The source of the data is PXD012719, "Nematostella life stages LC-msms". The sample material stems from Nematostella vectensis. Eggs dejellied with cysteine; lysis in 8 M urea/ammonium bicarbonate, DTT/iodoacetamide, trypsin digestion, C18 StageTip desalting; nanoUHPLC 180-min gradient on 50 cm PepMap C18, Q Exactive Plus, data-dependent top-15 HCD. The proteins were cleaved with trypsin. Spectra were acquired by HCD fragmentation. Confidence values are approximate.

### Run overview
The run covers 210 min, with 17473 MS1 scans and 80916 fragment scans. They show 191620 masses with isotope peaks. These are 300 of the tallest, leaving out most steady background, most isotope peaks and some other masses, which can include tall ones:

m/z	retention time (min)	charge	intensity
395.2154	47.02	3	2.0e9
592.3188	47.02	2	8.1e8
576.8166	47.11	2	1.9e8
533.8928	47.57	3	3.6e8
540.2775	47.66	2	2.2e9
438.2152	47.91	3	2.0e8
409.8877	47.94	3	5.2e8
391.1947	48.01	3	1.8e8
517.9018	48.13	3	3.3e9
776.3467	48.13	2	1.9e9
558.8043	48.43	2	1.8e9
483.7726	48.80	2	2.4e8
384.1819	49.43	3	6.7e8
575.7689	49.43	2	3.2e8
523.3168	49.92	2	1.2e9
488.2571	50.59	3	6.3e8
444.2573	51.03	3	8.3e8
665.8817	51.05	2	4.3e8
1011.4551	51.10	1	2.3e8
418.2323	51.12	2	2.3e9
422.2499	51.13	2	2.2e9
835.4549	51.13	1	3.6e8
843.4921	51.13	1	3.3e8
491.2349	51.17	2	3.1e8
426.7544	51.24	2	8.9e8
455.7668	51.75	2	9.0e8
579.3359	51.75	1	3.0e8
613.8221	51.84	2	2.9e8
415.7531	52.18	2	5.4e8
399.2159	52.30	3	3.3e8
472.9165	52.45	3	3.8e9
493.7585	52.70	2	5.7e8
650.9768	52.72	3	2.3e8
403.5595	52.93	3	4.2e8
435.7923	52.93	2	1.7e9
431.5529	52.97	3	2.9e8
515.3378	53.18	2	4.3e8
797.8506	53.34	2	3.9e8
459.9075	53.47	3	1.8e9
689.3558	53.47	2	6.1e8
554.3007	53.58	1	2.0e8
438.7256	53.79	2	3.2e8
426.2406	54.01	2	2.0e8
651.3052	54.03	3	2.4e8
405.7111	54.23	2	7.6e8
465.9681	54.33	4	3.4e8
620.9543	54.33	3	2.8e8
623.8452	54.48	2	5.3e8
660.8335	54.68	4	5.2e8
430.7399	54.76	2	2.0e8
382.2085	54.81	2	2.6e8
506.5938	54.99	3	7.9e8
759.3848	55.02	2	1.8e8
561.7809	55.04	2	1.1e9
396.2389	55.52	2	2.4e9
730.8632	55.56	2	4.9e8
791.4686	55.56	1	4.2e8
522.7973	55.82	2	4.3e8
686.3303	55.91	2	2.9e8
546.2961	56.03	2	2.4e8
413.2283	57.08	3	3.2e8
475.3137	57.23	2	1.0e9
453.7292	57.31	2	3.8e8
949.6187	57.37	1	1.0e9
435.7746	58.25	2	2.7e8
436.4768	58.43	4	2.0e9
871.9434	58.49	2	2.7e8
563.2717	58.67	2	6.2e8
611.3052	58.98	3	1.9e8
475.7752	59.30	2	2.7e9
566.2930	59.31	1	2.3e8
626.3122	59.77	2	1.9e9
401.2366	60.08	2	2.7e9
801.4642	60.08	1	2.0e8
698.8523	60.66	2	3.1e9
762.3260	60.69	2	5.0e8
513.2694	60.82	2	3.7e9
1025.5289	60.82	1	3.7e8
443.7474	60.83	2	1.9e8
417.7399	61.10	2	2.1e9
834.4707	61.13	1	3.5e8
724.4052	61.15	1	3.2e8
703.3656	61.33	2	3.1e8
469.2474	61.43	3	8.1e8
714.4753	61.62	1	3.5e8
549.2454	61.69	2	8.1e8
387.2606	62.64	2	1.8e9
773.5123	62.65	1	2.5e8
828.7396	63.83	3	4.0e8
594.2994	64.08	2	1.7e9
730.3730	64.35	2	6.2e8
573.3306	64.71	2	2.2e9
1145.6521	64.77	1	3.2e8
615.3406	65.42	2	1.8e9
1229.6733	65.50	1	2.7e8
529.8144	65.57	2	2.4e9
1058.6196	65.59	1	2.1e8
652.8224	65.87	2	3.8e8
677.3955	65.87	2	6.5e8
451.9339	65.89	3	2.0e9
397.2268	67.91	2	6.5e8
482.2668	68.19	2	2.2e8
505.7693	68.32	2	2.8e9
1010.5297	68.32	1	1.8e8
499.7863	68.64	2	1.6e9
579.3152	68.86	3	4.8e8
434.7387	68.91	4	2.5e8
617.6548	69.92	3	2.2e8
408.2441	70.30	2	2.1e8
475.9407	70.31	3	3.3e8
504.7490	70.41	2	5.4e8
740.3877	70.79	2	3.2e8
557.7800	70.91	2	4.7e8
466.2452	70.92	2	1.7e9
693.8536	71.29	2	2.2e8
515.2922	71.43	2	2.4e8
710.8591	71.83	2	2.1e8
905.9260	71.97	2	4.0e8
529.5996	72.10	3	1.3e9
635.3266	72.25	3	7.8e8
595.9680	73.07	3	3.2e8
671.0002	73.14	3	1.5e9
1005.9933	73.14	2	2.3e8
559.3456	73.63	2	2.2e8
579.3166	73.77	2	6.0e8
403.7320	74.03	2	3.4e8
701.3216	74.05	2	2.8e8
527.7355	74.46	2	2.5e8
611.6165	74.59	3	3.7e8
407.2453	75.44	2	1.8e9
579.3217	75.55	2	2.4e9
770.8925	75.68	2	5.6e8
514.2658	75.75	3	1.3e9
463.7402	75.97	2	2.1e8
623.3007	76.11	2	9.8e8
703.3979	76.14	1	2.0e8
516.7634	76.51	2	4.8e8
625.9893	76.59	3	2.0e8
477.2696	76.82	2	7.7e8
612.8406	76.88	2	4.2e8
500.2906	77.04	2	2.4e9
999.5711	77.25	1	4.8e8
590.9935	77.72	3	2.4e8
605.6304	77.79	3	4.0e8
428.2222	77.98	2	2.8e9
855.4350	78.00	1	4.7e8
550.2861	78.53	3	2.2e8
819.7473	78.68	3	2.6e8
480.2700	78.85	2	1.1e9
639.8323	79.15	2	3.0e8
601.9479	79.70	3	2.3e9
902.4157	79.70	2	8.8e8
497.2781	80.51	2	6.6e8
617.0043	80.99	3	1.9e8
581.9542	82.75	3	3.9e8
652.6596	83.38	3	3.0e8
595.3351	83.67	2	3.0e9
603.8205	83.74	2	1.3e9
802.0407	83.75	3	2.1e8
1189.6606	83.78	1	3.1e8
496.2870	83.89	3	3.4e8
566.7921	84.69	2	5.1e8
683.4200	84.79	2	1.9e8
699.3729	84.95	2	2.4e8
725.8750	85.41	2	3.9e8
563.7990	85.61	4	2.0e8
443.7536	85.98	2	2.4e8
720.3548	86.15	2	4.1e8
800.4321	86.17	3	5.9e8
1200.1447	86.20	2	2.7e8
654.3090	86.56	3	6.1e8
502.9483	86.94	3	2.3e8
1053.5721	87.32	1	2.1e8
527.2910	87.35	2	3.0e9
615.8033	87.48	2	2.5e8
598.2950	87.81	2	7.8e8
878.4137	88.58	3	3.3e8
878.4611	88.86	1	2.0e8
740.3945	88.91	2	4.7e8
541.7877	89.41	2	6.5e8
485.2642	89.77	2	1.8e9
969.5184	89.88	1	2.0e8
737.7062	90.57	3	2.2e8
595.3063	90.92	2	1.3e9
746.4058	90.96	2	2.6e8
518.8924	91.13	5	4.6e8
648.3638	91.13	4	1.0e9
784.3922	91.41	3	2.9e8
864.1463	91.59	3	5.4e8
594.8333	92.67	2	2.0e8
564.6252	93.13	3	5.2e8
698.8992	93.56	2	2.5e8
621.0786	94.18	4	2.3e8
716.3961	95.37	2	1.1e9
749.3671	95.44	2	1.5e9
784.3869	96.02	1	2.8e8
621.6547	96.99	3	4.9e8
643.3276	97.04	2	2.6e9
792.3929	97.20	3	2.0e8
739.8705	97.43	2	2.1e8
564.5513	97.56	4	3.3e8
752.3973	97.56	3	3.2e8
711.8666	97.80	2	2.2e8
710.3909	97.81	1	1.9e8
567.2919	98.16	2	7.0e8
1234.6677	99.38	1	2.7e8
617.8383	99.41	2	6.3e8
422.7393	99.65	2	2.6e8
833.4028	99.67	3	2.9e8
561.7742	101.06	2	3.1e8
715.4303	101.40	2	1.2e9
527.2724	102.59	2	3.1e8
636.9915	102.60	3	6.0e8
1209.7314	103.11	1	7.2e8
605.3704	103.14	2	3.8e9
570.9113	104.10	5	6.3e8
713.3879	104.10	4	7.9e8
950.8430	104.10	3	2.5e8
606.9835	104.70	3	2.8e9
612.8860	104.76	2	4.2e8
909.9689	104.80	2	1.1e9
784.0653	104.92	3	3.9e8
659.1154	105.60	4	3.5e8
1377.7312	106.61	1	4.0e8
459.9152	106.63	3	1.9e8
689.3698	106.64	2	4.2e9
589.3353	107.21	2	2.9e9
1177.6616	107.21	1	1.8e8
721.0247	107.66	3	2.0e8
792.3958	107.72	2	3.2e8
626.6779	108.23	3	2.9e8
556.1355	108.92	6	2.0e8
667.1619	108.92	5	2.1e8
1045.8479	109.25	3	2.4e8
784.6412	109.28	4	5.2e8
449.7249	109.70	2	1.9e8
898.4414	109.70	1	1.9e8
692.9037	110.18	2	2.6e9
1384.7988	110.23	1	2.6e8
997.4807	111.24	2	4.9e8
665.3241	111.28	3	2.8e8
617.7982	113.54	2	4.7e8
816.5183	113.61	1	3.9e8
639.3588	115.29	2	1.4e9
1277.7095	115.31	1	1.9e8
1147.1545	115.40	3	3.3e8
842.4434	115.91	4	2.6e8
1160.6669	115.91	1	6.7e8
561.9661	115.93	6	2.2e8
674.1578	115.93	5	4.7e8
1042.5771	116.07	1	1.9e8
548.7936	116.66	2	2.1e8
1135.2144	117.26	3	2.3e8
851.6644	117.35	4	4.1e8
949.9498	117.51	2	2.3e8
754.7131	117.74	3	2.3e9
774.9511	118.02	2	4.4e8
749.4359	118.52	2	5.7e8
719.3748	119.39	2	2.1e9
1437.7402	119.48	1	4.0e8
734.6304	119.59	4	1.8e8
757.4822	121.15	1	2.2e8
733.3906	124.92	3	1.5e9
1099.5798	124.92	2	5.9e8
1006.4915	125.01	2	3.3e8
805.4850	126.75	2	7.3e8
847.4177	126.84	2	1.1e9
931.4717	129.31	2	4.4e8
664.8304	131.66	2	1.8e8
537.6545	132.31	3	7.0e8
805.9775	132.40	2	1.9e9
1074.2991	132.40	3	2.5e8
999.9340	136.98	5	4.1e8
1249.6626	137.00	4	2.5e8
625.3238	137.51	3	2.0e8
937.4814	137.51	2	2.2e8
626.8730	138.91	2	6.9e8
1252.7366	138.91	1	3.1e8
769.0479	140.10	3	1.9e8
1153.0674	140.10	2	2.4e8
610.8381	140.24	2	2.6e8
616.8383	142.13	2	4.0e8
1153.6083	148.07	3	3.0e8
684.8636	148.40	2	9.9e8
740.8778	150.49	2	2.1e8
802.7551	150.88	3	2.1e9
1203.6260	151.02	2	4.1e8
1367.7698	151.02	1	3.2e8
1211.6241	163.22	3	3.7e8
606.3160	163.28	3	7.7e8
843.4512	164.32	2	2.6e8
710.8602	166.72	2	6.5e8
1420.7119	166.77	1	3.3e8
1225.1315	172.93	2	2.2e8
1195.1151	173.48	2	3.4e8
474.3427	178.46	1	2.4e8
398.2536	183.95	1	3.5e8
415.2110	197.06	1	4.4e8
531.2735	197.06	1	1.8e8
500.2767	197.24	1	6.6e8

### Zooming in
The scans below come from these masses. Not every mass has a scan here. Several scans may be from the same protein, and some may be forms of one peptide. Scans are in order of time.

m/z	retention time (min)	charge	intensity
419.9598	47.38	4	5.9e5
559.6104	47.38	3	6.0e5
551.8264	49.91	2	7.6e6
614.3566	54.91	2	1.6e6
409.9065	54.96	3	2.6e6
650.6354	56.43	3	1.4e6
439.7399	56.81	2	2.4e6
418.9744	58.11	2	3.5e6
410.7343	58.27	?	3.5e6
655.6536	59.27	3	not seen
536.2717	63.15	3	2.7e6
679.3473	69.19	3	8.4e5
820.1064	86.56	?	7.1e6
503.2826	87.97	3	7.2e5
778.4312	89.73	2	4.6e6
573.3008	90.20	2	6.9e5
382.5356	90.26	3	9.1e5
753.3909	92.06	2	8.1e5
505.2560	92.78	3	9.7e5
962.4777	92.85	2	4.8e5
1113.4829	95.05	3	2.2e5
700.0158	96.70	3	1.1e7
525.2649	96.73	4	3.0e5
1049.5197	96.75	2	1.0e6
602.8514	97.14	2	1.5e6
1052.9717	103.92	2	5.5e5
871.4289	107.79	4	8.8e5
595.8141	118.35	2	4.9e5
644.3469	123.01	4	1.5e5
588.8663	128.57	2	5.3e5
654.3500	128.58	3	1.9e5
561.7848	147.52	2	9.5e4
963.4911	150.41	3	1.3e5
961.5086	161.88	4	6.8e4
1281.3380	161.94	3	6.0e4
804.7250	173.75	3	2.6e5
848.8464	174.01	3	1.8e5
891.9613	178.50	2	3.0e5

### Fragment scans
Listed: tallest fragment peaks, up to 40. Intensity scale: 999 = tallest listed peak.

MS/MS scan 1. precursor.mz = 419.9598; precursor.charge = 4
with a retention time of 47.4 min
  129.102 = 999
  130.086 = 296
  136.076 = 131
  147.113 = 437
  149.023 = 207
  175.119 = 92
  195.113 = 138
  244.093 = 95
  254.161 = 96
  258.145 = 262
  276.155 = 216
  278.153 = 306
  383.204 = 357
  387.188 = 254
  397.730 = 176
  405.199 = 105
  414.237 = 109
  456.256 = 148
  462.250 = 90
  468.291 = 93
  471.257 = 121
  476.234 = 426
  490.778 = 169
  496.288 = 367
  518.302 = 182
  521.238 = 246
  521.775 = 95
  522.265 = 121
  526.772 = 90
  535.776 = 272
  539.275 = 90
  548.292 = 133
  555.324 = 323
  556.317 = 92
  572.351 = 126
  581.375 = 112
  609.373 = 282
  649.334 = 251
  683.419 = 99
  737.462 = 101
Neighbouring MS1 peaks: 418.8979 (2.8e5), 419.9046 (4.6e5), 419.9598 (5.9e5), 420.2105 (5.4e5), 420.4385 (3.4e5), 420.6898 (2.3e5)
Assignment: LRGEVKEEEMAEEK
Estimated confidence: secure
Other contenders: -
Source protein: Biliverdin reductase catalytic domain-containing protein (NEMVEDRAFT_v1g220734, A7T143)
Peaks accounted for: 129.102 [y1-H2O], 130.086 [y1-NH3], 147.113 [y1], 258.145 [y2-H2O], 276.155 [y2], 387.188 [y3-H2O], 397.730 [b7-H2O²⁺], 405.199 [y3], 414.237 [internal GEVK], 456.256 [b4], 462.250 [b8-H2O²⁺], 471.257 [b8²⁺], 476.234 [y4], 526.772 [b9-H2O²⁺], 535.776 [b9²⁺], 555.324 [b5], 683.419 [b6]
Probable second peptide in the scan: RPEILKNEMK (3+), giving 254.161 [b2], 278.153 [y2], 383.204 [b3], 496.288 [b4], 521.238 [y4], 609.373 [b5], 649.334 [y5], 737.462 [b6]

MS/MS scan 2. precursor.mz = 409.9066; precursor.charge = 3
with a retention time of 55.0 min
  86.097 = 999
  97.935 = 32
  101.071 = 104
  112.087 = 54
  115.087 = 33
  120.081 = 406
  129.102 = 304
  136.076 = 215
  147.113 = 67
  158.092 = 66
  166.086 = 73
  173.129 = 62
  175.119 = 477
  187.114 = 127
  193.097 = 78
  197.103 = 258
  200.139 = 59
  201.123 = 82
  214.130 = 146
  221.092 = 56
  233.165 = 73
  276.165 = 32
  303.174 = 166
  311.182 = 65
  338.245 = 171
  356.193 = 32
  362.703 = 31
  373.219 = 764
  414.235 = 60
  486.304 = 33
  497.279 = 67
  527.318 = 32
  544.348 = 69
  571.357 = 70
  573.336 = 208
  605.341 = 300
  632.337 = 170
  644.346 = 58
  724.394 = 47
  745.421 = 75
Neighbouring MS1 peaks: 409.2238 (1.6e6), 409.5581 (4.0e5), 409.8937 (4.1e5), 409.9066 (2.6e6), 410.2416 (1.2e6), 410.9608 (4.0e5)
Assignment: AKVDLQSLPTR
Estimated confidence: secure
Other contenders: -
Source protein: Protein dpy-30 homolog (NEMVEDRAFT_v1g239717, A7RP67)
Peaks accounted for: 86.097 [imm(L/I)], 101.071 [imm(Q)], 112.087 [imm(R-NH3)], 158.092 [y1-NH3], 173.129 [internal SL-CO], 175.119 [y1], 187.114 [y3²⁺], 200.139 [b2], 201.123 [internal SL], 276.165 [y2], 356.193 [y3-NH3], 362.703 [b7-H2O²⁺], 373.219 [y3], 414.235 [b4], 486.304 [y4], 527.318 [b5], 573.336 [y5], 724.394 [b7-H2O]

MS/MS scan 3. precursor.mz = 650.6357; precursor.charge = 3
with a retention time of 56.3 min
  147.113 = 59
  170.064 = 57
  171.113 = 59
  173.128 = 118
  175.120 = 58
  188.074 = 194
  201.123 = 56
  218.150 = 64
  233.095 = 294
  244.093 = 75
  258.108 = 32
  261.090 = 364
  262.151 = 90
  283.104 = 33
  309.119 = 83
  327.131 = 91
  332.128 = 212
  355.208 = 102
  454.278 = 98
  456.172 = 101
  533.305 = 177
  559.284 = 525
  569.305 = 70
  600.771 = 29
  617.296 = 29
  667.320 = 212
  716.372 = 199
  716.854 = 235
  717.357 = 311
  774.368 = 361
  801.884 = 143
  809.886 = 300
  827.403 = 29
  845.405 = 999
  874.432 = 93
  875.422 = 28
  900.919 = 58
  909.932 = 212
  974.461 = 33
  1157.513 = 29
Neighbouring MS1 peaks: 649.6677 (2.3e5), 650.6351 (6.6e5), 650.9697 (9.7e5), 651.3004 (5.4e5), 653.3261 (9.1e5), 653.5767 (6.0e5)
Assignment: MEAADVTDSRPEDVATSR
Estimated confidence: secure
Other contenders: -
Source protein: Tudor domain-containing protein (NEMVEDRAFT_v1g214512, A7SMF2)
Peaks accounted for: 171.113 [internal VA], 173.128 [internal VT-CO], 175.120 [y1], 201.123 [internal VT], 233.095 [a2], 258.108 [internal AAD], 261.090 [b2], 262.151 [y2], 332.128 [b3], 533.305 [y5], 559.284 [y10²⁺], 667.320 [y12²⁺], 716.854 [y13²⁺], 717.357 [y13²⁺+i], 774.368 [y14²⁺], 809.886 [y15²⁺], 845.405 [y16²⁺], 874.432 [y8], 900.919 [y17-H2O²⁺], 909.932 [y17²⁺]

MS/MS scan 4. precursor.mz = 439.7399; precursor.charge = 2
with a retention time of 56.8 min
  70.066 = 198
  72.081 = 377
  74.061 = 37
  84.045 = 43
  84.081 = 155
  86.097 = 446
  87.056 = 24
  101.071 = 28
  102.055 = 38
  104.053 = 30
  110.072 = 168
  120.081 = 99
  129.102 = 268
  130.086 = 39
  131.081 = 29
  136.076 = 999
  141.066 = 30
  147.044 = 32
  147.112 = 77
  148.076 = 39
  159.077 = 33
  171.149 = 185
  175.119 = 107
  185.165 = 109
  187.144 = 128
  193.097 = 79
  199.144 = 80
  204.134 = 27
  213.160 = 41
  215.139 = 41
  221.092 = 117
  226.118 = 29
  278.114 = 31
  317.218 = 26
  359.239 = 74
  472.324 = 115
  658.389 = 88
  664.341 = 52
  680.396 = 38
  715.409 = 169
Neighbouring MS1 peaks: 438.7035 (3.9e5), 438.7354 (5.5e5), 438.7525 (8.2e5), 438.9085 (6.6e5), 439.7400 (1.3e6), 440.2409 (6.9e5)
Assignment: no peptide assigned

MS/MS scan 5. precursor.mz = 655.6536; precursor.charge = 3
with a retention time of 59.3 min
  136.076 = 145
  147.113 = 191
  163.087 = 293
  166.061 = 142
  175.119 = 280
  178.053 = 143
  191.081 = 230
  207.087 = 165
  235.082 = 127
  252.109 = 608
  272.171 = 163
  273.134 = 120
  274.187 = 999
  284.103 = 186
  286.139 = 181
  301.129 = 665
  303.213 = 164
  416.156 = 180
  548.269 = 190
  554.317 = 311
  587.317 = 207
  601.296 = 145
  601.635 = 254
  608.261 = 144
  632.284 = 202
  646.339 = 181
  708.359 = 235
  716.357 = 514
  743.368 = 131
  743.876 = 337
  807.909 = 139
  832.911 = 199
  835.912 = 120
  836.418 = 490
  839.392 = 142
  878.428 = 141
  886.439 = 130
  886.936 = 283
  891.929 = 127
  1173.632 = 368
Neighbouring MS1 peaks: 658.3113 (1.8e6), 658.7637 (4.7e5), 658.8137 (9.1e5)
Assignment: YHDAVIEGLNHPTEDVR
Estimated confidence: probable
Other contenders: -
Source protein: 26S proteasome non-ATPase regulatory subunit 5 (NEMVEDRAFT_v1g246485, A7SP09)
Peaks accounted for: 136.076 [imm(Y)], 175.119 [y1], 273.134 [a2], 274.187 [y2], 286.139 [internal DAV], 301.129 [b2], 416.156 [b3], 601.296 [y5-H2O], 716.357 [y6], 832.911 [y15²⁺]

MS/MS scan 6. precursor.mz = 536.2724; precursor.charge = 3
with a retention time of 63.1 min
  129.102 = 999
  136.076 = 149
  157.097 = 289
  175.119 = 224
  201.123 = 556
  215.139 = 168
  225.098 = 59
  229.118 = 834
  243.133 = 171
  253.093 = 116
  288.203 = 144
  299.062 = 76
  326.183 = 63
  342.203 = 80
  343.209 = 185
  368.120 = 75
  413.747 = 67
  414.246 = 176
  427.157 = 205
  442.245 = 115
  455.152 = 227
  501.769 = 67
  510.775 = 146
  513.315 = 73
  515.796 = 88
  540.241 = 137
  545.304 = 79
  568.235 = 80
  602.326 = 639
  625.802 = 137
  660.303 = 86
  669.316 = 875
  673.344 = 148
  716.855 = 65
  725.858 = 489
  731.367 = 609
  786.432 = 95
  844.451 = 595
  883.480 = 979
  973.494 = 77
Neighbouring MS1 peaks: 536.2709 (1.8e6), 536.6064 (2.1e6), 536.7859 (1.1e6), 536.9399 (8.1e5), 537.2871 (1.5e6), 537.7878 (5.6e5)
Assignment: GVISDDHPLC[Carbamidomethyl]VAPAR
Estimated confidence: secure
Other contenders: -
Source protein: 2-hydroxyacyl-CoA lyase 1 (NEMVEDRAFT_v1g170004, A7SFE8)
Peaks accounted for: 129.102 [a2], 157.097 [b2], 175.119 [y1], 201.123 [internal IS], 225.098 [internal DH-CO], 253.093 [internal DH], 326.183 [y3-NH3], 343.209 [y3], 368.120 [internal DDH], 414.246 [y4], 442.245 [y8²⁺], 455.152 [internal SDDH], 510.775 [y9²⁺], 513.315 [y5], 625.802 [y11²⁺], 669.316 [y12²⁺], 673.344 [y6], 716.855 [b14²⁺], 725.858 [y13²⁺], 786.432 [y7], 883.480 [y8]

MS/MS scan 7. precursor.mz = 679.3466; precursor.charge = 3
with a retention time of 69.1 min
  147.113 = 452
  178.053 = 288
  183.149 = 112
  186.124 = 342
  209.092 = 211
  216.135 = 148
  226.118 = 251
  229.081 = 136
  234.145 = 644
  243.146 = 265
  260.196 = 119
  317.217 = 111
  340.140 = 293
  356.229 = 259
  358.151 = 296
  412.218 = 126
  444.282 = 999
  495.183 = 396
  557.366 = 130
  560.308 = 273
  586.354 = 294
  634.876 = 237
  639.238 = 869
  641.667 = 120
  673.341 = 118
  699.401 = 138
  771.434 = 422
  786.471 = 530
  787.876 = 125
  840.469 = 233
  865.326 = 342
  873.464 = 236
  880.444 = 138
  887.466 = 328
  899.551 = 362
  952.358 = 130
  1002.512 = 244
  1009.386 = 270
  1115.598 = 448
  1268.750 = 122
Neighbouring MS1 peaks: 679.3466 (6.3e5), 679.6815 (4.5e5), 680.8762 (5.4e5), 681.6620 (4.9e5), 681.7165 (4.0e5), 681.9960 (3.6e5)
Assignment: [Acetyl]-ADEHGSPESGKLTQLPLSK
Estimated confidence: secure
Other contenders: -
Source protein: Chromatin accessibility complex protein 1 (NEMVEDRAFT_v1g239929, A7RQA2)
Peaks accounted for: 147.113 [y1], 186.124 [internal GK], 216.135 [y2-H2O], 229.081 [b2], 234.145 [y2], 444.282 [y4], 495.183 [b4], 557.366 [y5], 560.308 [y16³⁺], 586.354 [y11²⁺], 639.238 [b6], 641.667 [y18³⁺], 673.341 [prec-H2O³⁺], 699.401 [y13²⁺], 771.434 [y15²⁺], 786.471 [y7], 787.876 [b15-H2O²⁺], 865.326 [b8], 899.551 [y8], 952.358 [b9], 1009.386 [b10]

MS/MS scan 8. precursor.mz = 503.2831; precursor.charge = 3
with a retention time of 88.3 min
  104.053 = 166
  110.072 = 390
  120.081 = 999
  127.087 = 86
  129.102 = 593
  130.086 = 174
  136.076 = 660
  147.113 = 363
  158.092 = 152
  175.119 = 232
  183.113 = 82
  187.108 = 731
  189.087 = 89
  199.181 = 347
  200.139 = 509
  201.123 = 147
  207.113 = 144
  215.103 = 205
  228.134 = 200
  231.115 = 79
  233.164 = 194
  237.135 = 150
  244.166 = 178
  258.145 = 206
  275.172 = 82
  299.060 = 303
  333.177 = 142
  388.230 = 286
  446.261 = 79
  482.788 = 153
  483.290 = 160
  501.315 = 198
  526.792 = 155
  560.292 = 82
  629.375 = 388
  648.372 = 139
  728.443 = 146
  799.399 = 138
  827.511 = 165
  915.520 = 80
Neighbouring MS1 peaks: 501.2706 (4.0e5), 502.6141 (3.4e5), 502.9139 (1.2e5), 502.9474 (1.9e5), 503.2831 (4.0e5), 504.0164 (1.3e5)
Assignment: DVVMVHVVQLGGVR
Estimated confidence: secure
Other contenders: -
Source protein: BIG2 domain-containing protein (NEMVEDRAFT_v1g243793, A7S9N9)
Peaks accounted for: 104.053 [imm(M)], 110.072 [imm(H)], 158.092 [y1-NH3], 175.119 [y1], 187.108 [a2], 215.103 [b2], 228.134 [internal LGG], 388.230 [y4], 482.788 [y9²⁺], 483.290 [y9²⁺+i], 501.315 [y5], 629.375 [y6], 728.443 [y7], 827.511 [y8]

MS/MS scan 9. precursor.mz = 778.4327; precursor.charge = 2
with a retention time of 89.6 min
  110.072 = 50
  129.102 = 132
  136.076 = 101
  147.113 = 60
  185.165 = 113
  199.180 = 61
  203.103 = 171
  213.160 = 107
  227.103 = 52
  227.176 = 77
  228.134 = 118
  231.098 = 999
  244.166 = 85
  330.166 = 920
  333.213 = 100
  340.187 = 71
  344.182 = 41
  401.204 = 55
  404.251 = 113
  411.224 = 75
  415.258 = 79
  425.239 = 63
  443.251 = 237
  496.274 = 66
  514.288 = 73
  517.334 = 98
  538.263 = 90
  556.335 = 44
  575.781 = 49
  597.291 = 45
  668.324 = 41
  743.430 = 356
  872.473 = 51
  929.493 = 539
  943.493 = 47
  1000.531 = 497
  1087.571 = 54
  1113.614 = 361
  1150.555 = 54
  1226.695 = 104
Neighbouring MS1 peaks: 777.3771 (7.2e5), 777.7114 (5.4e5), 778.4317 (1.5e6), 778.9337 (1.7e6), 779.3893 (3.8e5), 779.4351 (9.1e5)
Assignment: TEVILAGEPELASVK
Estimated confidence: secure
Other contenders: -
Source protein: tRNA synthetases class I (E and Q) anti-codon binding domain-containing protein (NEMVEDRAFT_v1g75104, A7T704)
Peaks accounted for: 129.102 [y1-H2O], 147.113 [y1], 185.165 [internal VI-CO], 199.180 [internal IL-CO], 203.103 [a2], 213.160 [internal VI], 227.103 [internal EP], 227.176 [internal IL], 231.098 [b2], 330.166 [b3], 333.213 [y3], 340.187 [internal PEL], 401.204 [internal ELAS], 404.251 [y4], 411.224 [internal PELA], 415.258 [a4], 425.239 [b4-H2O], 443.251 [b4], 517.334 [y5], 556.335 [b5], 743.430 [y7], 872.473 [y8], 929.493 [y9], 1000.531 [y10], 1113.614 [y11], 1226.695 [y12]

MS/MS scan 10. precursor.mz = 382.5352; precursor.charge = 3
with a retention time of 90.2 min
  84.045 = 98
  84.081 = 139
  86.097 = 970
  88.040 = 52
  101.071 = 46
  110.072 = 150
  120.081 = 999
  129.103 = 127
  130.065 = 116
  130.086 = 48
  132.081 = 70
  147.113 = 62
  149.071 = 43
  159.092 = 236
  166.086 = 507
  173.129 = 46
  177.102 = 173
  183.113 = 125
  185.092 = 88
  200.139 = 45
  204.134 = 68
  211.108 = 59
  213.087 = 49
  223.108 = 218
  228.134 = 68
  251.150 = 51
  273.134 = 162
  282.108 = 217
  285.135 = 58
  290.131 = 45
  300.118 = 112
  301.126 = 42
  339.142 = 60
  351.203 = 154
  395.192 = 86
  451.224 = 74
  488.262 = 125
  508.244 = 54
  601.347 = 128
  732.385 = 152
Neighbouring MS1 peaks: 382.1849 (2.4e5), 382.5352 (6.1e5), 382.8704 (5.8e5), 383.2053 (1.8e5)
Assignment: LNWMLHFGK
Estimated confidence: secure
Other contenders: -
Source protein: 2-hydroxyacyl-CoA lyase 1 (NEMVEDRAFT_v1g170004, A7SFE8)
Peaks accounted for: 84.081 [imm(K-NH3)], 86.097 [imm(L/I)], 110.072 [imm(H)], 120.081 [imm(F)], 129.103 [y1-H2O], 130.086 [y1-NH3], 147.113 [y1], 159.092 [imm(W)], 200.139 [a2], 204.134 [y2], 211.108 [b2-NH3], 228.134 [b2], 251.150 [internal LH], 285.135 [internal HF], 351.203 [y3], 451.224 [y7-NH3²⁺], 488.262 [y4], 508.244 [y8-NH3²⁺], 601.347 [y5], 732.385 [y6]

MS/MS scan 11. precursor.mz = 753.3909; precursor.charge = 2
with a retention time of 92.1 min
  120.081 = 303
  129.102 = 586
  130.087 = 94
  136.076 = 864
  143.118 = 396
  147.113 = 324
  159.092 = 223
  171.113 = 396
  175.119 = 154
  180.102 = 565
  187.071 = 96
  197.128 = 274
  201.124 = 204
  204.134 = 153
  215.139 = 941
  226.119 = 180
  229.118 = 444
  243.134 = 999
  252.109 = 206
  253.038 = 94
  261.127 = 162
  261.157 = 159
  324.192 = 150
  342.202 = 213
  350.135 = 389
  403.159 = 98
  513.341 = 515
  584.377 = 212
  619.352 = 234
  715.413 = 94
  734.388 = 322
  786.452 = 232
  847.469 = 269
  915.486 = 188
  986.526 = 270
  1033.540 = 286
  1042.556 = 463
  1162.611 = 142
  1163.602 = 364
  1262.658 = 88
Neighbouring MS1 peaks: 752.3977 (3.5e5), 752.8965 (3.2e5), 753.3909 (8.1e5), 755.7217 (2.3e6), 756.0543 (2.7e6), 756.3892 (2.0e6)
Assignment: AVEGYAEAMAPVLGK
Estimated confidence: secure
Other contenders: -
Source protein: Retinol dehydrogenase 8 (NEMVEDRAFT_v1g165005, A7S0P8)
Peaks accounted for: 129.102 [y1-H2O], 130.087 [y1-NH3], 136.076 [imm(Y)], 143.118 [a2], 147.113 [y1], 171.113 [b2], 204.134 [y2], 350.135 [internal EGY], 513.341 [y5], 584.377 [y6], 715.413 [y7], 786.452 [y8], 915.486 [y9], 986.526 [y10]

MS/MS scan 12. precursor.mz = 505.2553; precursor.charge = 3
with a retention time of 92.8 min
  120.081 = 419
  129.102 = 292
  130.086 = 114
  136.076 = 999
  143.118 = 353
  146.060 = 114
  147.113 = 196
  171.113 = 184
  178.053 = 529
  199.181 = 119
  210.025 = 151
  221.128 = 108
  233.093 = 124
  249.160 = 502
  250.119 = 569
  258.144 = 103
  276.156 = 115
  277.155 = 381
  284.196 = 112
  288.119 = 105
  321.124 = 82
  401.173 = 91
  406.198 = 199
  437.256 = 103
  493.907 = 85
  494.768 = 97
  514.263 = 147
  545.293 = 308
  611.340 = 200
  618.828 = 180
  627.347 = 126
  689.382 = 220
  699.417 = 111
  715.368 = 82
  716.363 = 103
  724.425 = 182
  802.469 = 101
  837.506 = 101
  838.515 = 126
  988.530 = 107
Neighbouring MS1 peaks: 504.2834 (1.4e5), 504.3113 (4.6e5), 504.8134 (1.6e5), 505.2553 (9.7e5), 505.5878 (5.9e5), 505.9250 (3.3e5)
Assignment: NYFTDALGKVEEK
Estimated confidence: secure
Other contenders: -
Source protein: Receptor expression-enhancing protein (NEMVEDRAFT_v1g231023, A7SW66)
Peaks accounted for: 120.081 [imm(F)], 129.102 [y1-H2O], 130.086 [y1-NH3], 136.076 [imm(Y)], 147.113 [y1], 250.119 [a2], 258.144 [y2-H2O], 276.156 [y2], 288.119 [internal TDA], 437.256 [y8²⁺], 494.768 [y9²⁺], 545.293 [y10²⁺], 618.828 [y11²⁺], 689.382 [y6], 802.469 [y7], 988.530 [y9]
Probable second peptide in the scan: GLLLSTYIK (2+), giving 171.113 [b2], 284.196 [b3], 611.340 [y5], 724.425 [y6], 837.506 [y7]

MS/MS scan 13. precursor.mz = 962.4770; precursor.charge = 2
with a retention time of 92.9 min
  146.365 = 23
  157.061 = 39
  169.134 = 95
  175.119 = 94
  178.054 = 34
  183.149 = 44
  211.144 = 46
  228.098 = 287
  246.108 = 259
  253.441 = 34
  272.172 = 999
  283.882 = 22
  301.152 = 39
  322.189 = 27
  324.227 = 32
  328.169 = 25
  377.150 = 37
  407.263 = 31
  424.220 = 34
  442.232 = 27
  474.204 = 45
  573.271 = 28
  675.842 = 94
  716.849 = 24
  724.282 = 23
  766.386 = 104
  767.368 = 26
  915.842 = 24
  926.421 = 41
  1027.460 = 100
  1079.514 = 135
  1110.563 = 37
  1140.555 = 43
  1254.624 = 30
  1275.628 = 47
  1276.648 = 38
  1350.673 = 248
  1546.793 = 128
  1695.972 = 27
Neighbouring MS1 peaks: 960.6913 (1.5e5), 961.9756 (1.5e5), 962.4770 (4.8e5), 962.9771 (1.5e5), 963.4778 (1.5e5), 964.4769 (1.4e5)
Assignment: SSAMPVPIITC[Carbamidomethyl]PNPADPR isolated at M+1
Estimated confidence: secure
Other contenders: -
Source protein: a variant or close relative of BIG2 domain-containing protein (NEMVEDRAFT_v1g243793, A7S9N9)
Peaks accounted for: 157.061 [b2-H2O], 175.119 [y1], 183.149 [internal PI-CO], 211.144 [internal PI], 228.098 [b3-H2O], 246.108 [b3], 272.172 [y2], 324.227 [internal PII], 328.169 [internal MPV], 377.150 [b4], 407.263 [internal PVPI], 474.204 [b5], 573.271 [b6], 675.842 [y12²⁺], 766.386 [y7], 926.421 [y8], 1027.460 [y9], 1140.555 [y10], 1254.624 [b12], 1350.673 [y12], 1546.793 [y14]

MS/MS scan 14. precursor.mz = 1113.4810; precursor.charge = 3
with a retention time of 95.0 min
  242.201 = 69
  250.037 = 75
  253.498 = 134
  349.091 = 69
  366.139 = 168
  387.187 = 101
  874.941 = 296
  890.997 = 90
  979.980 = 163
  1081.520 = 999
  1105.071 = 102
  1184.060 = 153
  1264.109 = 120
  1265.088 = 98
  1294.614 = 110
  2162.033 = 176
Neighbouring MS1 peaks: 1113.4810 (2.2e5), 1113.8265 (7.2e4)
Assignment: none found

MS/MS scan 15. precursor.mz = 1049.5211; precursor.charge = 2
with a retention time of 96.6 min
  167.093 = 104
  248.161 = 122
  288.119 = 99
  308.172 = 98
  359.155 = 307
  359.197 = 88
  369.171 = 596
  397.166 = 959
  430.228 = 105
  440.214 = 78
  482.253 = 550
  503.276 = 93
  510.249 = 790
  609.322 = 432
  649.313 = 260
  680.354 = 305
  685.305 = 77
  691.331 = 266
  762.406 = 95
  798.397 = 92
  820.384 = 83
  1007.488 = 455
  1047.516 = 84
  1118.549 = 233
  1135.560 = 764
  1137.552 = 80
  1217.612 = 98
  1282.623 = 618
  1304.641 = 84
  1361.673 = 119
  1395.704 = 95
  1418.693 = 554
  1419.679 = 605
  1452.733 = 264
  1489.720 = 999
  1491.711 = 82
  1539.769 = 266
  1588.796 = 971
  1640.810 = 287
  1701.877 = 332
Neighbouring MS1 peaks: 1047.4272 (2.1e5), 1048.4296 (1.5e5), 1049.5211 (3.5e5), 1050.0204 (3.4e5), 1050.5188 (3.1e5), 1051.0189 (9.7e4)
Assignment: ATADVTSGLFGAGTSLSNAETK
Estimated confidence: secure
Other contenders: -
Source protein: RanBD1 domain-containing protein (NEMVEDRAFT_v1g237429, A7SQ74)
Peaks accounted for: 248.161 [y2], 288.119 [internal TAD], 359.155 [b4], 359.197 [y3-H2O], 430.228 [y4-H2O], 440.214 [b5-H2O], 649.313 [y6], 685.305 [b8-H2O], 762.406 [y7], 798.397 [b9-H2O], 1007.488 [y10], 1135.560 [y12], 1282.623 [y13], 1395.704 [y14], 1452.733 [y15], 1539.769 [y16], 1640.810 [y17]

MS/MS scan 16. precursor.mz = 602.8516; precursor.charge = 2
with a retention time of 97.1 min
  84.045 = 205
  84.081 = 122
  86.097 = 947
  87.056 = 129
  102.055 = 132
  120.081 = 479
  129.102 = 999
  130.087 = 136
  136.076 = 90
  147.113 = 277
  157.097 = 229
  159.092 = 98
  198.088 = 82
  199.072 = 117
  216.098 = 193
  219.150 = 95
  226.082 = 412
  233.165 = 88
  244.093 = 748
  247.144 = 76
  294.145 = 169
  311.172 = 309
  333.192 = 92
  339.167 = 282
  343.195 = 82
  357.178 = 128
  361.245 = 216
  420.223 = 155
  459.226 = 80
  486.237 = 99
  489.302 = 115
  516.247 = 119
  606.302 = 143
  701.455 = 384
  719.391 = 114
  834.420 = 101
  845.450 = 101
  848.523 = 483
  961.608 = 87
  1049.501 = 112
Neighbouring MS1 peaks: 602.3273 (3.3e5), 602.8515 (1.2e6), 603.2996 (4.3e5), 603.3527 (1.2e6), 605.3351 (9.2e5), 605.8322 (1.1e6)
Assignment: ENIFVIQTLK
Estimated confidence: secure
Other contenders: -
Source protein: ENTH domain-containing protein (NEMVEDRAFT_v1g118171, A7SH59)
Peaks accounted for: 84.045 [imm(E-H2O)], 84.081 [imm(K-NH3)], 86.097 [imm(L/I)], 87.056 [imm(N)], 102.055 [a1], 120.081 [imm(F)], 129.102 [y1-H2O], 130.087 [y1-NH3], 147.113 [y1], 216.098 [a2], 219.150 [internal FV-CO], 226.082 [b2-H2O], 244.093 [b2], 247.144 [internal FV], 339.167 [b3-H2O], 343.195 [internal IQT], 357.178 [b3], 361.245 [y3], 486.237 [b4-H2O], 489.302 [y4], 701.455 [y6], 848.523 [y7], 961.608 [y8]

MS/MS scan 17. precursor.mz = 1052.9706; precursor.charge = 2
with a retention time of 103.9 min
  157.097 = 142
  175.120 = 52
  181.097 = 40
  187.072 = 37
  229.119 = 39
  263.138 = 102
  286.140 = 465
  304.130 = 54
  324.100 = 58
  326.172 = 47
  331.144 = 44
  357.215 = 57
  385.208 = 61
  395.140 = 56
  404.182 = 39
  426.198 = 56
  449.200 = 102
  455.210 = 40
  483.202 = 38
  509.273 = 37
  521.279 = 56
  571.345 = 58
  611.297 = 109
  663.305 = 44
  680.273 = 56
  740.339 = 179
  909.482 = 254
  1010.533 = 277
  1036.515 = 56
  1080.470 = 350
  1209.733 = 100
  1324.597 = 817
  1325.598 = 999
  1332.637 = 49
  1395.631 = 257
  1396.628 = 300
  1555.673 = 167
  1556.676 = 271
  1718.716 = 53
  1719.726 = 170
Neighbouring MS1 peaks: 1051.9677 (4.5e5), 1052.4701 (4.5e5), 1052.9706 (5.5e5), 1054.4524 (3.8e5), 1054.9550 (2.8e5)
Assignment: VGEVYC[Carbamidomethyl]APFPQDESWYR isolated at M+2
Estimated confidence: secure
Other contenders: -
Source protein: Tudor domain-containing protein (NEMVEDRAFT_v1g214512, A7SMF2)
Peaks accounted for: 157.097 [b2], 175.120 [y1], 187.072 [internal GE], 229.119 [internal EV], 263.138 [internal VY], 286.140 [b3], 324.100 [internal YC[Carbamidomethyl]], 357.215 [a4], 385.208 [b4], 395.140 [internal YC[Carbamidomethyl]A], 449.200 [internal GEVY], 611.297 [y4], 740.339 [y5], 1080.470 [y8], 1324.597 [y10], 1325.598 [y10+i], 1395.631 [y11], 1396.628 [y11+i], 1555.673 [y12], 1556.676 [y12+i], 1718.716 [y13], 1719.726 [y13+i]

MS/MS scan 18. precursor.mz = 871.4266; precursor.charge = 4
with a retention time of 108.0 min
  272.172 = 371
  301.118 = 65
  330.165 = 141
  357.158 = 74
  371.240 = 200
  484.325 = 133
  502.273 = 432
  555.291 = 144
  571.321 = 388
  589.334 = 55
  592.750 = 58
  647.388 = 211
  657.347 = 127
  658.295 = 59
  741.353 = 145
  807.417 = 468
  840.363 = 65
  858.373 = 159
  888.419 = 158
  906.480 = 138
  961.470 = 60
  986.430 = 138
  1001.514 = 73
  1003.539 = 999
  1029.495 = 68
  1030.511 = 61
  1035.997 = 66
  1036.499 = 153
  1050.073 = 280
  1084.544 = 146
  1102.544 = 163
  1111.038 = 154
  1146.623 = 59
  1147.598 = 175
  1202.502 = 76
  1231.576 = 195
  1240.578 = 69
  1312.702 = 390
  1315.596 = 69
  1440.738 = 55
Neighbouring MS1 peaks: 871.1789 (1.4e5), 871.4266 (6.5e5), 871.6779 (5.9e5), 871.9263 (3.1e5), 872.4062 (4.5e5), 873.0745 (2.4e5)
Assignment: FSHDQGSVGASELFDAKPALYN[Deamidated]GSPVC[Carbamidomethyl]YIVPR
Estimated confidence: favoured
Other contenders: FSHDQGSVGASELFDAKPALYNGSPVC[Carbamidomethyl]YIVPR isolated at M+1 - outside chance
Source protein: BIG2 domain-containing protein (NEMVEDRAFT_v1g243793, A7S9N9)
Peaks accounted for, assuming the first: 272.172 [y2], 330.165 [internal SEL], 357.158 [internal PVC[Carbamidomethyl]], 371.240 [y3], 484.325 [y4], 502.273 [y8²⁺], 592.750 [b12-H2O²⁺], 647.388 [y5], 658.295 [b13²⁺], 807.417 [y6], 840.363 [b8-H2O], 858.373 [b8], 906.480 [y7], 986.430 [b10], 1003.539 [y8], 1029.495 [b20²⁺], 1084.544 [y19²⁺], 1111.038 [b21²⁺], 1147.598 [y10], 1202.502 [b12], 1231.576 [b24-H2O²⁺], 1240.578 [b24²⁺], 1315.596 [b13]

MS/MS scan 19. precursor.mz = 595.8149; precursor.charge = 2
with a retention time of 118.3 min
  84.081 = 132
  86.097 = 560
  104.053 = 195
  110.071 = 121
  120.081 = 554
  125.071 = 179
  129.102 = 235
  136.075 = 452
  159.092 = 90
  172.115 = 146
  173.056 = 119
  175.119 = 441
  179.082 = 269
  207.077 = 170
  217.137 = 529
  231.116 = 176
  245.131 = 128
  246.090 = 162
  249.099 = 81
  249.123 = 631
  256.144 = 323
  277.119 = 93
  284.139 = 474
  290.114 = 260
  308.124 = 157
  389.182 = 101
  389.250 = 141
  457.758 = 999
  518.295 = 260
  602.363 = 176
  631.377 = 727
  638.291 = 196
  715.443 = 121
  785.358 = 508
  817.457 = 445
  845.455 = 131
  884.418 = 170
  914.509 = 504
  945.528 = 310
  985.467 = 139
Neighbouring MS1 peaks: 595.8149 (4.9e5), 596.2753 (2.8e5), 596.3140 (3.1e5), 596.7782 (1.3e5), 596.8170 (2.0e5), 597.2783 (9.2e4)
Assignment: EFPWLETLR
Estimated confidence: secure
Other contenders: -
Source protein: Protein DPCD (NEMVEDRAFT_v1g107661, A7S7K7)
Peaks accounted for: 86.097 [imm(L/I)], 120.081 [imm(F)], 159.092 [imm(W)], 175.119 [y1], 249.123 [a2], 256.144 [internal PW-CO], 277.119 [b2], 284.139 [internal PW], 389.250 [y3], 457.758 [y7²⁺], 518.295 [y4], 631.377 [y5], 817.457 [y6], 914.509 [y7]

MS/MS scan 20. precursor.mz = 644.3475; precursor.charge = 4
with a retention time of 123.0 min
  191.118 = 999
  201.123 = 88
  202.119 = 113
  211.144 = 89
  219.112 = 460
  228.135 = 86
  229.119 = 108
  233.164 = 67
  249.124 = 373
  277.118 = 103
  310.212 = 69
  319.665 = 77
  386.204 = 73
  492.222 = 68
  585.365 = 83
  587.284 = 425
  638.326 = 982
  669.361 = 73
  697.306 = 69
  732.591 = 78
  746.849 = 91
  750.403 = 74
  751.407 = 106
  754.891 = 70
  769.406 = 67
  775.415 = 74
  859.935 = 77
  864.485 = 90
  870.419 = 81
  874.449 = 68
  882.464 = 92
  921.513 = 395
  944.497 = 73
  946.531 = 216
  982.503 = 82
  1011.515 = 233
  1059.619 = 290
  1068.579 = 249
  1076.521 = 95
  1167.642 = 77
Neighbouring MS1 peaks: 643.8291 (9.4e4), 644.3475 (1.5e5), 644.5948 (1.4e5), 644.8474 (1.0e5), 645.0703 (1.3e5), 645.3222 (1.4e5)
Assignment: AFIDSFDSSKPLVVFGLLPHEQK
Estimated confidence: probable
Other contenders: -
Source protein: Pre-rRNA-processing protein TSR1 homolog (NEMVEDRAFT_v1g170367, A7SGF5)
Peaks accounted for: 191.118 [a2], 201.123 [internal ID-CO], 211.144 [internal PL], 219.112 [b2], 229.119 [internal ID], 310.212 [internal PLV], 319.665 [y5²⁺], 386.204 [y3-H2O], 638.326 [y5], 751.407 [y6], 864.485 [y7], 921.513 [y8], 1068.579 [y9], 1167.642 [y10]

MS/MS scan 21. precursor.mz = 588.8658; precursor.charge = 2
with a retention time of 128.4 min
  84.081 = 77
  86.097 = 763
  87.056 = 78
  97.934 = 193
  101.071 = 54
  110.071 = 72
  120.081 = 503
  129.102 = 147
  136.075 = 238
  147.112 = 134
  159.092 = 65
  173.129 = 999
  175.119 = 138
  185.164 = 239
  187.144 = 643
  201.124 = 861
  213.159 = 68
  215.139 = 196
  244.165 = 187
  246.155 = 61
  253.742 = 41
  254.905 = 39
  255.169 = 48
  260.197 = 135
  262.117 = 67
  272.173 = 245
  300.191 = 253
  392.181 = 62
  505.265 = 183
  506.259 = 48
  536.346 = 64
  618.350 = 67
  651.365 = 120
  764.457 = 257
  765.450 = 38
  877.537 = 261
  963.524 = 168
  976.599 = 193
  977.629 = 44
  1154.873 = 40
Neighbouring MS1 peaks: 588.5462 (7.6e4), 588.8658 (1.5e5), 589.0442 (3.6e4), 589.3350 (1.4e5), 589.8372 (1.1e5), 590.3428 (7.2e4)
Assignment: SLVLLDYIIK
Estimated confidence: secure
Other contenders: -
Source protein: ENTH domain-containing protein (NEMVEDRAFT_v1g118171, A7SH59)
Peaks accounted for: 84.081 [imm(K-NH3)], 86.097 [imm(L/I)], 129.102 [y1-H2O], 136.075 [imm(Y)], 147.112 [y1], 173.129 [a2], 185.164 [internal LV-CO], 201.124 [b2], 213.159 [internal LV], 260.197 [y2], 300.191 [b3], 392.181 [internal LDY], 505.265 [internal LLDY], 536.346 [y4], 651.365 [y5], 764.457 [y6], 877.537 [y7], 976.599 [y8]

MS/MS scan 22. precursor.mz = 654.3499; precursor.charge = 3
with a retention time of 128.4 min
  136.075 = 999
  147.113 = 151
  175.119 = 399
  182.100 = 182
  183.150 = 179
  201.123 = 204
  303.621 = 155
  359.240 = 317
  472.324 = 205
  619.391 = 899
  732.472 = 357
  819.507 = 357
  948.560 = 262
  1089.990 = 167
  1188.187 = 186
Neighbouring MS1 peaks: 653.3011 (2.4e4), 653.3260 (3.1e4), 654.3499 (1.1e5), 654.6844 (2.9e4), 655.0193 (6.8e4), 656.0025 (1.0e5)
Assignment: SSPDLANISQESLFLIAR
Estimated confidence: probable
Other contenders: -
Source protein: Chromatin accessibility complex protein 1 (NEMVEDRAFT_v1g239929, A7RQA2)
Peaks accounted for: 175.119 [y1], 201.123 [internal IS], 359.240 [y3], 472.324 [y4], 619.391 [y5], 732.472 [y6], 819.507 [y7]

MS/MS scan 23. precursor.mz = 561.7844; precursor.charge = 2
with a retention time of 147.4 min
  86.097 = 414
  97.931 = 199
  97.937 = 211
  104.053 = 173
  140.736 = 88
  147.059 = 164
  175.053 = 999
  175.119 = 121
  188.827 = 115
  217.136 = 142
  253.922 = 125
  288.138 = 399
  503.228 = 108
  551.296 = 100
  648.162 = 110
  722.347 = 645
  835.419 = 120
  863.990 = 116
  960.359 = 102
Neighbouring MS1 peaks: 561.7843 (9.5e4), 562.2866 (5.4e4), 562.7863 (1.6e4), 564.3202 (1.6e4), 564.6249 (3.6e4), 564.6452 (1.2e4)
Assignment: no reliable match

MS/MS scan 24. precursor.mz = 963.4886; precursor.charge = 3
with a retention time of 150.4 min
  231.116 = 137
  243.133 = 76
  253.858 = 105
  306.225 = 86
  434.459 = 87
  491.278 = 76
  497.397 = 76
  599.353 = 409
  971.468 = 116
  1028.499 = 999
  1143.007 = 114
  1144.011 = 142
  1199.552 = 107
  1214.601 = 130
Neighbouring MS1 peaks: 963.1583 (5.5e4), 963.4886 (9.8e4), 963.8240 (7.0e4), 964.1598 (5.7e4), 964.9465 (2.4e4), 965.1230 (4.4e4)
Assignment: MVLEGLFWSGTPLLESVGENEPEVVR isolated at M+1
Estimated confidence: uncertain
Other contenders: -
Source protein: Dynein heavy chain 1, axonemal (NEMVEDRAFT_v1g60046, A7S0X9), if the peptide is right
Peaks accounted for: 231.116 [b2], 243.133 [internal LE], 599.353 [y5], 1028.499 [y9], 1214.601 [y11]

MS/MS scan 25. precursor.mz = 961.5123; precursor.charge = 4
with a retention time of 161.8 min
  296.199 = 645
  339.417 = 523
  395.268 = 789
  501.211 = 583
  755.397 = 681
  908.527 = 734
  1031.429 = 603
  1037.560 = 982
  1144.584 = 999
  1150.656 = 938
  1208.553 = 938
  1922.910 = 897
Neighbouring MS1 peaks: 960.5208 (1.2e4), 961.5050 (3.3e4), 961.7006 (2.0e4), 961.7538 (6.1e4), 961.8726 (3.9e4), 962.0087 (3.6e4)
Assignment: VPISGQQVVEIFDPVVVIPEELVFPWHPQMEQR isolated at M+1
Estimated confidence: uncertain
Other contenders: -
Source protein: BIG2 domain-containing protein (NEMVEDRAFT_v1g243793, A7S9N9), if the peptide is right
Peaks accounted for: 908.527 [b9], 1037.560 [b10], 1150.656 [b11], 1208.553 [y9], 1922.910 [y15]

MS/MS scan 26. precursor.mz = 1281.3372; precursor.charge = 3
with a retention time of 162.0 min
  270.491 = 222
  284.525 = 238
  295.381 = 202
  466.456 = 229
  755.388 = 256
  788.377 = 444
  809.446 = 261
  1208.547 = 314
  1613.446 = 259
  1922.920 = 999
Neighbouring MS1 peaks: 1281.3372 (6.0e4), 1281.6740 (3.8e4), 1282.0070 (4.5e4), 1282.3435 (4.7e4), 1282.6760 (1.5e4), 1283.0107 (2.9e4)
Assignment: VPISGQQVVEIFDPVVVIPEELVFPWHPQMEQR
Estimated confidence: uncertain
Other contenders: -
Source protein: BIG2 domain-containing protein (NEMVEDRAFT_v1g243793, A7S9N9), if the peptide is right
Peaks accounted for: 788.377 [y6], 809.446 [b8], 1208.547 [y9], 1922.920 [y15]

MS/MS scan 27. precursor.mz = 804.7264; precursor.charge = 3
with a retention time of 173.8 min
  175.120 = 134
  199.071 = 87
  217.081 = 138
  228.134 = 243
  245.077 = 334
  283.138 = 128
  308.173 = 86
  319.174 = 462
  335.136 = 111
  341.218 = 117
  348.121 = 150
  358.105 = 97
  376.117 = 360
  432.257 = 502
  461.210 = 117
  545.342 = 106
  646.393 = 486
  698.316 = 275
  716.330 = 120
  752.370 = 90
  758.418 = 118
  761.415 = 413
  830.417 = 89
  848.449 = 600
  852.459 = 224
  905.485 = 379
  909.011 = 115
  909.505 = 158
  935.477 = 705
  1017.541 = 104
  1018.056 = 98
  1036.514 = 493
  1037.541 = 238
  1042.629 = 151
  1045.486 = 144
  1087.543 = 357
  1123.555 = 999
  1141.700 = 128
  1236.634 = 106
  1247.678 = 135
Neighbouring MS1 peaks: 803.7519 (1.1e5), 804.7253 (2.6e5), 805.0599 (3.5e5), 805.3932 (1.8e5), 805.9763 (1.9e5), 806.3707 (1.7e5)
Assignment: EDMINLLSEMISTSSDTILGSR
Estimated confidence: secure
Other contenders: -
Source protein: Stalled ribosome sensor GCN1-like N-terminal domain-containing protein (NEMVEDRAFT_v1g20230, A7SAH2)
Peaks accounted for: 175.120 [y1], 217.081 [a2], 228.134 [internal IN], 245.077 [b2], 319.174 [y3], 341.218 [internal INL], 348.121 [a3], 358.105 [b3-H2O], 376.117 [b3], 432.257 [y4], 461.210 [internal LSEM], 545.342 [y5], 646.393 [y6], 698.316 [b6-H2O], 716.330 [b6], 761.415 [y7], 848.449 [y8], 935.477 [y9], 1045.486 [b9], 1123.555 [y11], 1236.634 [y12]

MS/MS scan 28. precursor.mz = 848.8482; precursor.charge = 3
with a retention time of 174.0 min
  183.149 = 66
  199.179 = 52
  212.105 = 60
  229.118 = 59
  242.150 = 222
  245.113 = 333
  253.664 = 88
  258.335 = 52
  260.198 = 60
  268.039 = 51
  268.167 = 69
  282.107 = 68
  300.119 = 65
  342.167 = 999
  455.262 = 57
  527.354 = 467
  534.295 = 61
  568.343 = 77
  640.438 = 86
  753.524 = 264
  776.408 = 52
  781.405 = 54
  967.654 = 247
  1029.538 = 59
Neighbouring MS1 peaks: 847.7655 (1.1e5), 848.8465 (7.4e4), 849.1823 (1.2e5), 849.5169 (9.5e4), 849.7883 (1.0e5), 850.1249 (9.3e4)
Assignment: LNNLLLEVETDPLITLIIPGIIK
Estimated confidence: probable
Other contenders: -
Source protein: 26S proteasome non-ATPase regulatory subunit 5 (NEMVEDRAFT_v1g246485, A7SP09)
Peaks accounted for: 260.198 [y2], 268.167 [internal IPG], 455.262 [b4], 527.354 [y5], 568.343 [b5], 640.438 [y6], 753.524 [y7], 967.654 [y9]

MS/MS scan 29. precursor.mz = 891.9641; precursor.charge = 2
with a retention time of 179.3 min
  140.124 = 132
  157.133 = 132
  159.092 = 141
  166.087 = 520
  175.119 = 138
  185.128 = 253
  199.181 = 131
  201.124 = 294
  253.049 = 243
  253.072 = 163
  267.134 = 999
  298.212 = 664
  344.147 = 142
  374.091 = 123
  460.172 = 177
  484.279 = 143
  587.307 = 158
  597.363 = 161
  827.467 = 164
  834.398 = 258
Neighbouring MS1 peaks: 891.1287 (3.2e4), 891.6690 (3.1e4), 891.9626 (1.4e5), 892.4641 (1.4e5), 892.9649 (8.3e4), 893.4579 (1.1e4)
Assignment: none found

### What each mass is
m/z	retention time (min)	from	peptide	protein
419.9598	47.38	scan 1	LRGEVKEEEMAEEK	Biliverdin reductase catalytic domain-containing protein (A7T143)
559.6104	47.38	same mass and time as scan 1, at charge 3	LRGEVKEEEMAEEK	Biliverdin reductase catalytic domain-containing protein (A7T143)
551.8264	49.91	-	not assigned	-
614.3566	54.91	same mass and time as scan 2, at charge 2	AKVDLQSLPTR	Protein dpy-30 homolog (A7RP67)
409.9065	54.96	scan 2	AKVDLQSLPTR	Protein dpy-30 homolog (A7RP67)
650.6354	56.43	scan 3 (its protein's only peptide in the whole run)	MEAADVTDSRPEDVATSR	Tudor domain-containing protein (A7SMF2) (rests on one peptide)
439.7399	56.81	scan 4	not assigned	-
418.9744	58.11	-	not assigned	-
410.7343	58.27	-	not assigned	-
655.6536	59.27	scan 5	YHDAVIEGLNHPTEDVR	26S proteasome non-ATPase regulatory subunit 5 (A7SP09)
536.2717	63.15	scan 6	GVISDDHPLC[Carbamidomethyl]VAPAR	2-hydroxyacyl-CoA lyase 1 (A7SFE8)
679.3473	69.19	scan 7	[Acetyl]-ADEHGSPESGKLTQLPLSK	Chromatin accessibility complex protein 1 (A7RQA2)
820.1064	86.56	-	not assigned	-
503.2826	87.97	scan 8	DVVMVHVVQLGGVR	BIG2 domain-containing protein (A7S9N9)
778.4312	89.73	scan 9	TEVILAGEPELASVK	tRNA synthetases class I (E and Q) anti-codon binding domain-containing protein (A7T704)
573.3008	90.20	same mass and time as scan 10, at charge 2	LNWMLHFGK	2-hydroxyacyl-CoA lyase 1 (A7SFE8)
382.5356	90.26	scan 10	LNWMLHFGK	2-hydroxyacyl-CoA lyase 1 (A7SFE8)
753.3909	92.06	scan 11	AVEGYAEAMAPVLGK	Retinol dehydrogenase 8 (A7S0P8)
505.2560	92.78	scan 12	NYFTDALGKVEEK	Receptor expression-enhancing protein (A7SW66)
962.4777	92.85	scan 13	SSAMPVPIITC[Carbamidomethyl]PNPADPR isolated at M+1	a variant or close relative of BIG2 domain-containing protein (A7S9N9)
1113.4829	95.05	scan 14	not assigned	-
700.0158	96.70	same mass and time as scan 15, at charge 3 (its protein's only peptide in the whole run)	ATADVTSGLFGAGTSLSNAETK	RanBD1 domain-containing protein (A7SQ74) (rests on one peptide)
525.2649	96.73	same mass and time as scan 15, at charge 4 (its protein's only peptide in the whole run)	ATADVTSGLFGAGTSLSNAETK	RanBD1 domain-containing protein (A7SQ74) (rests on one peptide)
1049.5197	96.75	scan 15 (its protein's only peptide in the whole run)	ATADVTSGLFGAGTSLSNAETK	RanBD1 domain-containing protein (A7SQ74) (rests on one peptide)
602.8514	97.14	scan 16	ENIFVIQTLK	ENTH domain-containing protein (A7SH59)
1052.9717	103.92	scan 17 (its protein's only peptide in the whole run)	VGEVYC[Carbamidomethyl]APFPQDESWYR isolated at M+2	Tudor domain-containing protein (A7SMF2) (rests on one peptide)
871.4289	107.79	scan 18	FSHDQGSVGASELFDAKPALYN[Deamidated]GSPVC[Carbamidomethyl]YIVPR (uncertain)	BIG2 domain-containing protein (A7S9N9)
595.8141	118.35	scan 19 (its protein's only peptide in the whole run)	EFPWLETLR	Protein DPCD (A7S7K7) (rests on one peptide)
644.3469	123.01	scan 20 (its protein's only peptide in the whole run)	AFIDSFDSSKPLVVFGLLPHEQK	Pre-rRNA-processing protein TSR1 homolog (A7SGF5) (rests on one peptide)
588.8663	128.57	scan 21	SLVLLDYIIK	ENTH domain-containing protein (A7SH59)
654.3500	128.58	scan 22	SSPDLANISQESLFLIAR	Chromatin accessibility complex protein 1 (A7RQA2)
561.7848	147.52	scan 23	not assigned	-
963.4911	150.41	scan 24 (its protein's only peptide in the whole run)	MVLEGLFWSGTPLLESVGENEPEVVR isolated at M+1 (uncertain)	Dynein heavy chain 1, axonemal (A7S0X9), if the peptide is right (rests on one peptide)
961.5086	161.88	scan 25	VPISGQQVVEIFDPVVVIPEELVFPWHPQMEQR isolated at M+1 (uncertain)	BIG2 domain-containing protein (A7S9N9), if the peptide is right
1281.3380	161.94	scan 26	VPISGQQVVEIFDPVVVIPEELVFPWHPQMEQR (uncertain)	BIG2 domain-containing protein (A7S9N9), if the peptide is right
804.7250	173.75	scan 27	EDMINLLSEMISTSSDTILGSR	Stalled ribosome sensor GCN1-like N-terminal domain-containing protein (A7SAH2)
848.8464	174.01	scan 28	LNNLLLEVETDPLITLIIPGIIK	26S proteasome non-ATPase regulatory subunit 5 (A7SP09)
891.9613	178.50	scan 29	not assigned	-

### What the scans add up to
- Scans 3 and 17: 2 peptides of Tudor domain-containing protein (NEMVEDRAFT_v1g214512, A7SMF2). These scans cover residues 318-334 and 478-495 of its 945 residues.
- Scans 5 and 28: 2 peptides of 26S proteasome non-ATPase regulatory subunit 5 (NEMVEDRAFT_v1g246485, A7SP09). These scans cover residues 85-101 and 255-277 of its 505 residues.
- Scans 6 and 10: 2 peptides of 2-hydroxyacyl-CoA lyase 1 (NEMVEDRAFT_v1g170004, A7SFE8). These scans cover residues 247-261 and 278-286 of its 580 residues.
- Scans 7 and 22: 2 peptides of Chromatin accessibility complex protein 1 (NEMVEDRAFT_v1g239929, A7RQA2). These scans cover residues 2-20 and 27-44 of its 253 residues.
- Scans 8, 13 and 18: 3 peptides of BIG2 domain-containing protein (NEMVEDRAFT_v1g243793, A7S9N9) or of its close relatives. Scans 25 and 26 may belong here too.
- Scans 16 and 21: 2 peptides of ENTH domain-containing protein (NEMVEDRAFT_v1g118171, A7SH59). These scans cover residues 74-83 and 95-104 of its 156 residues.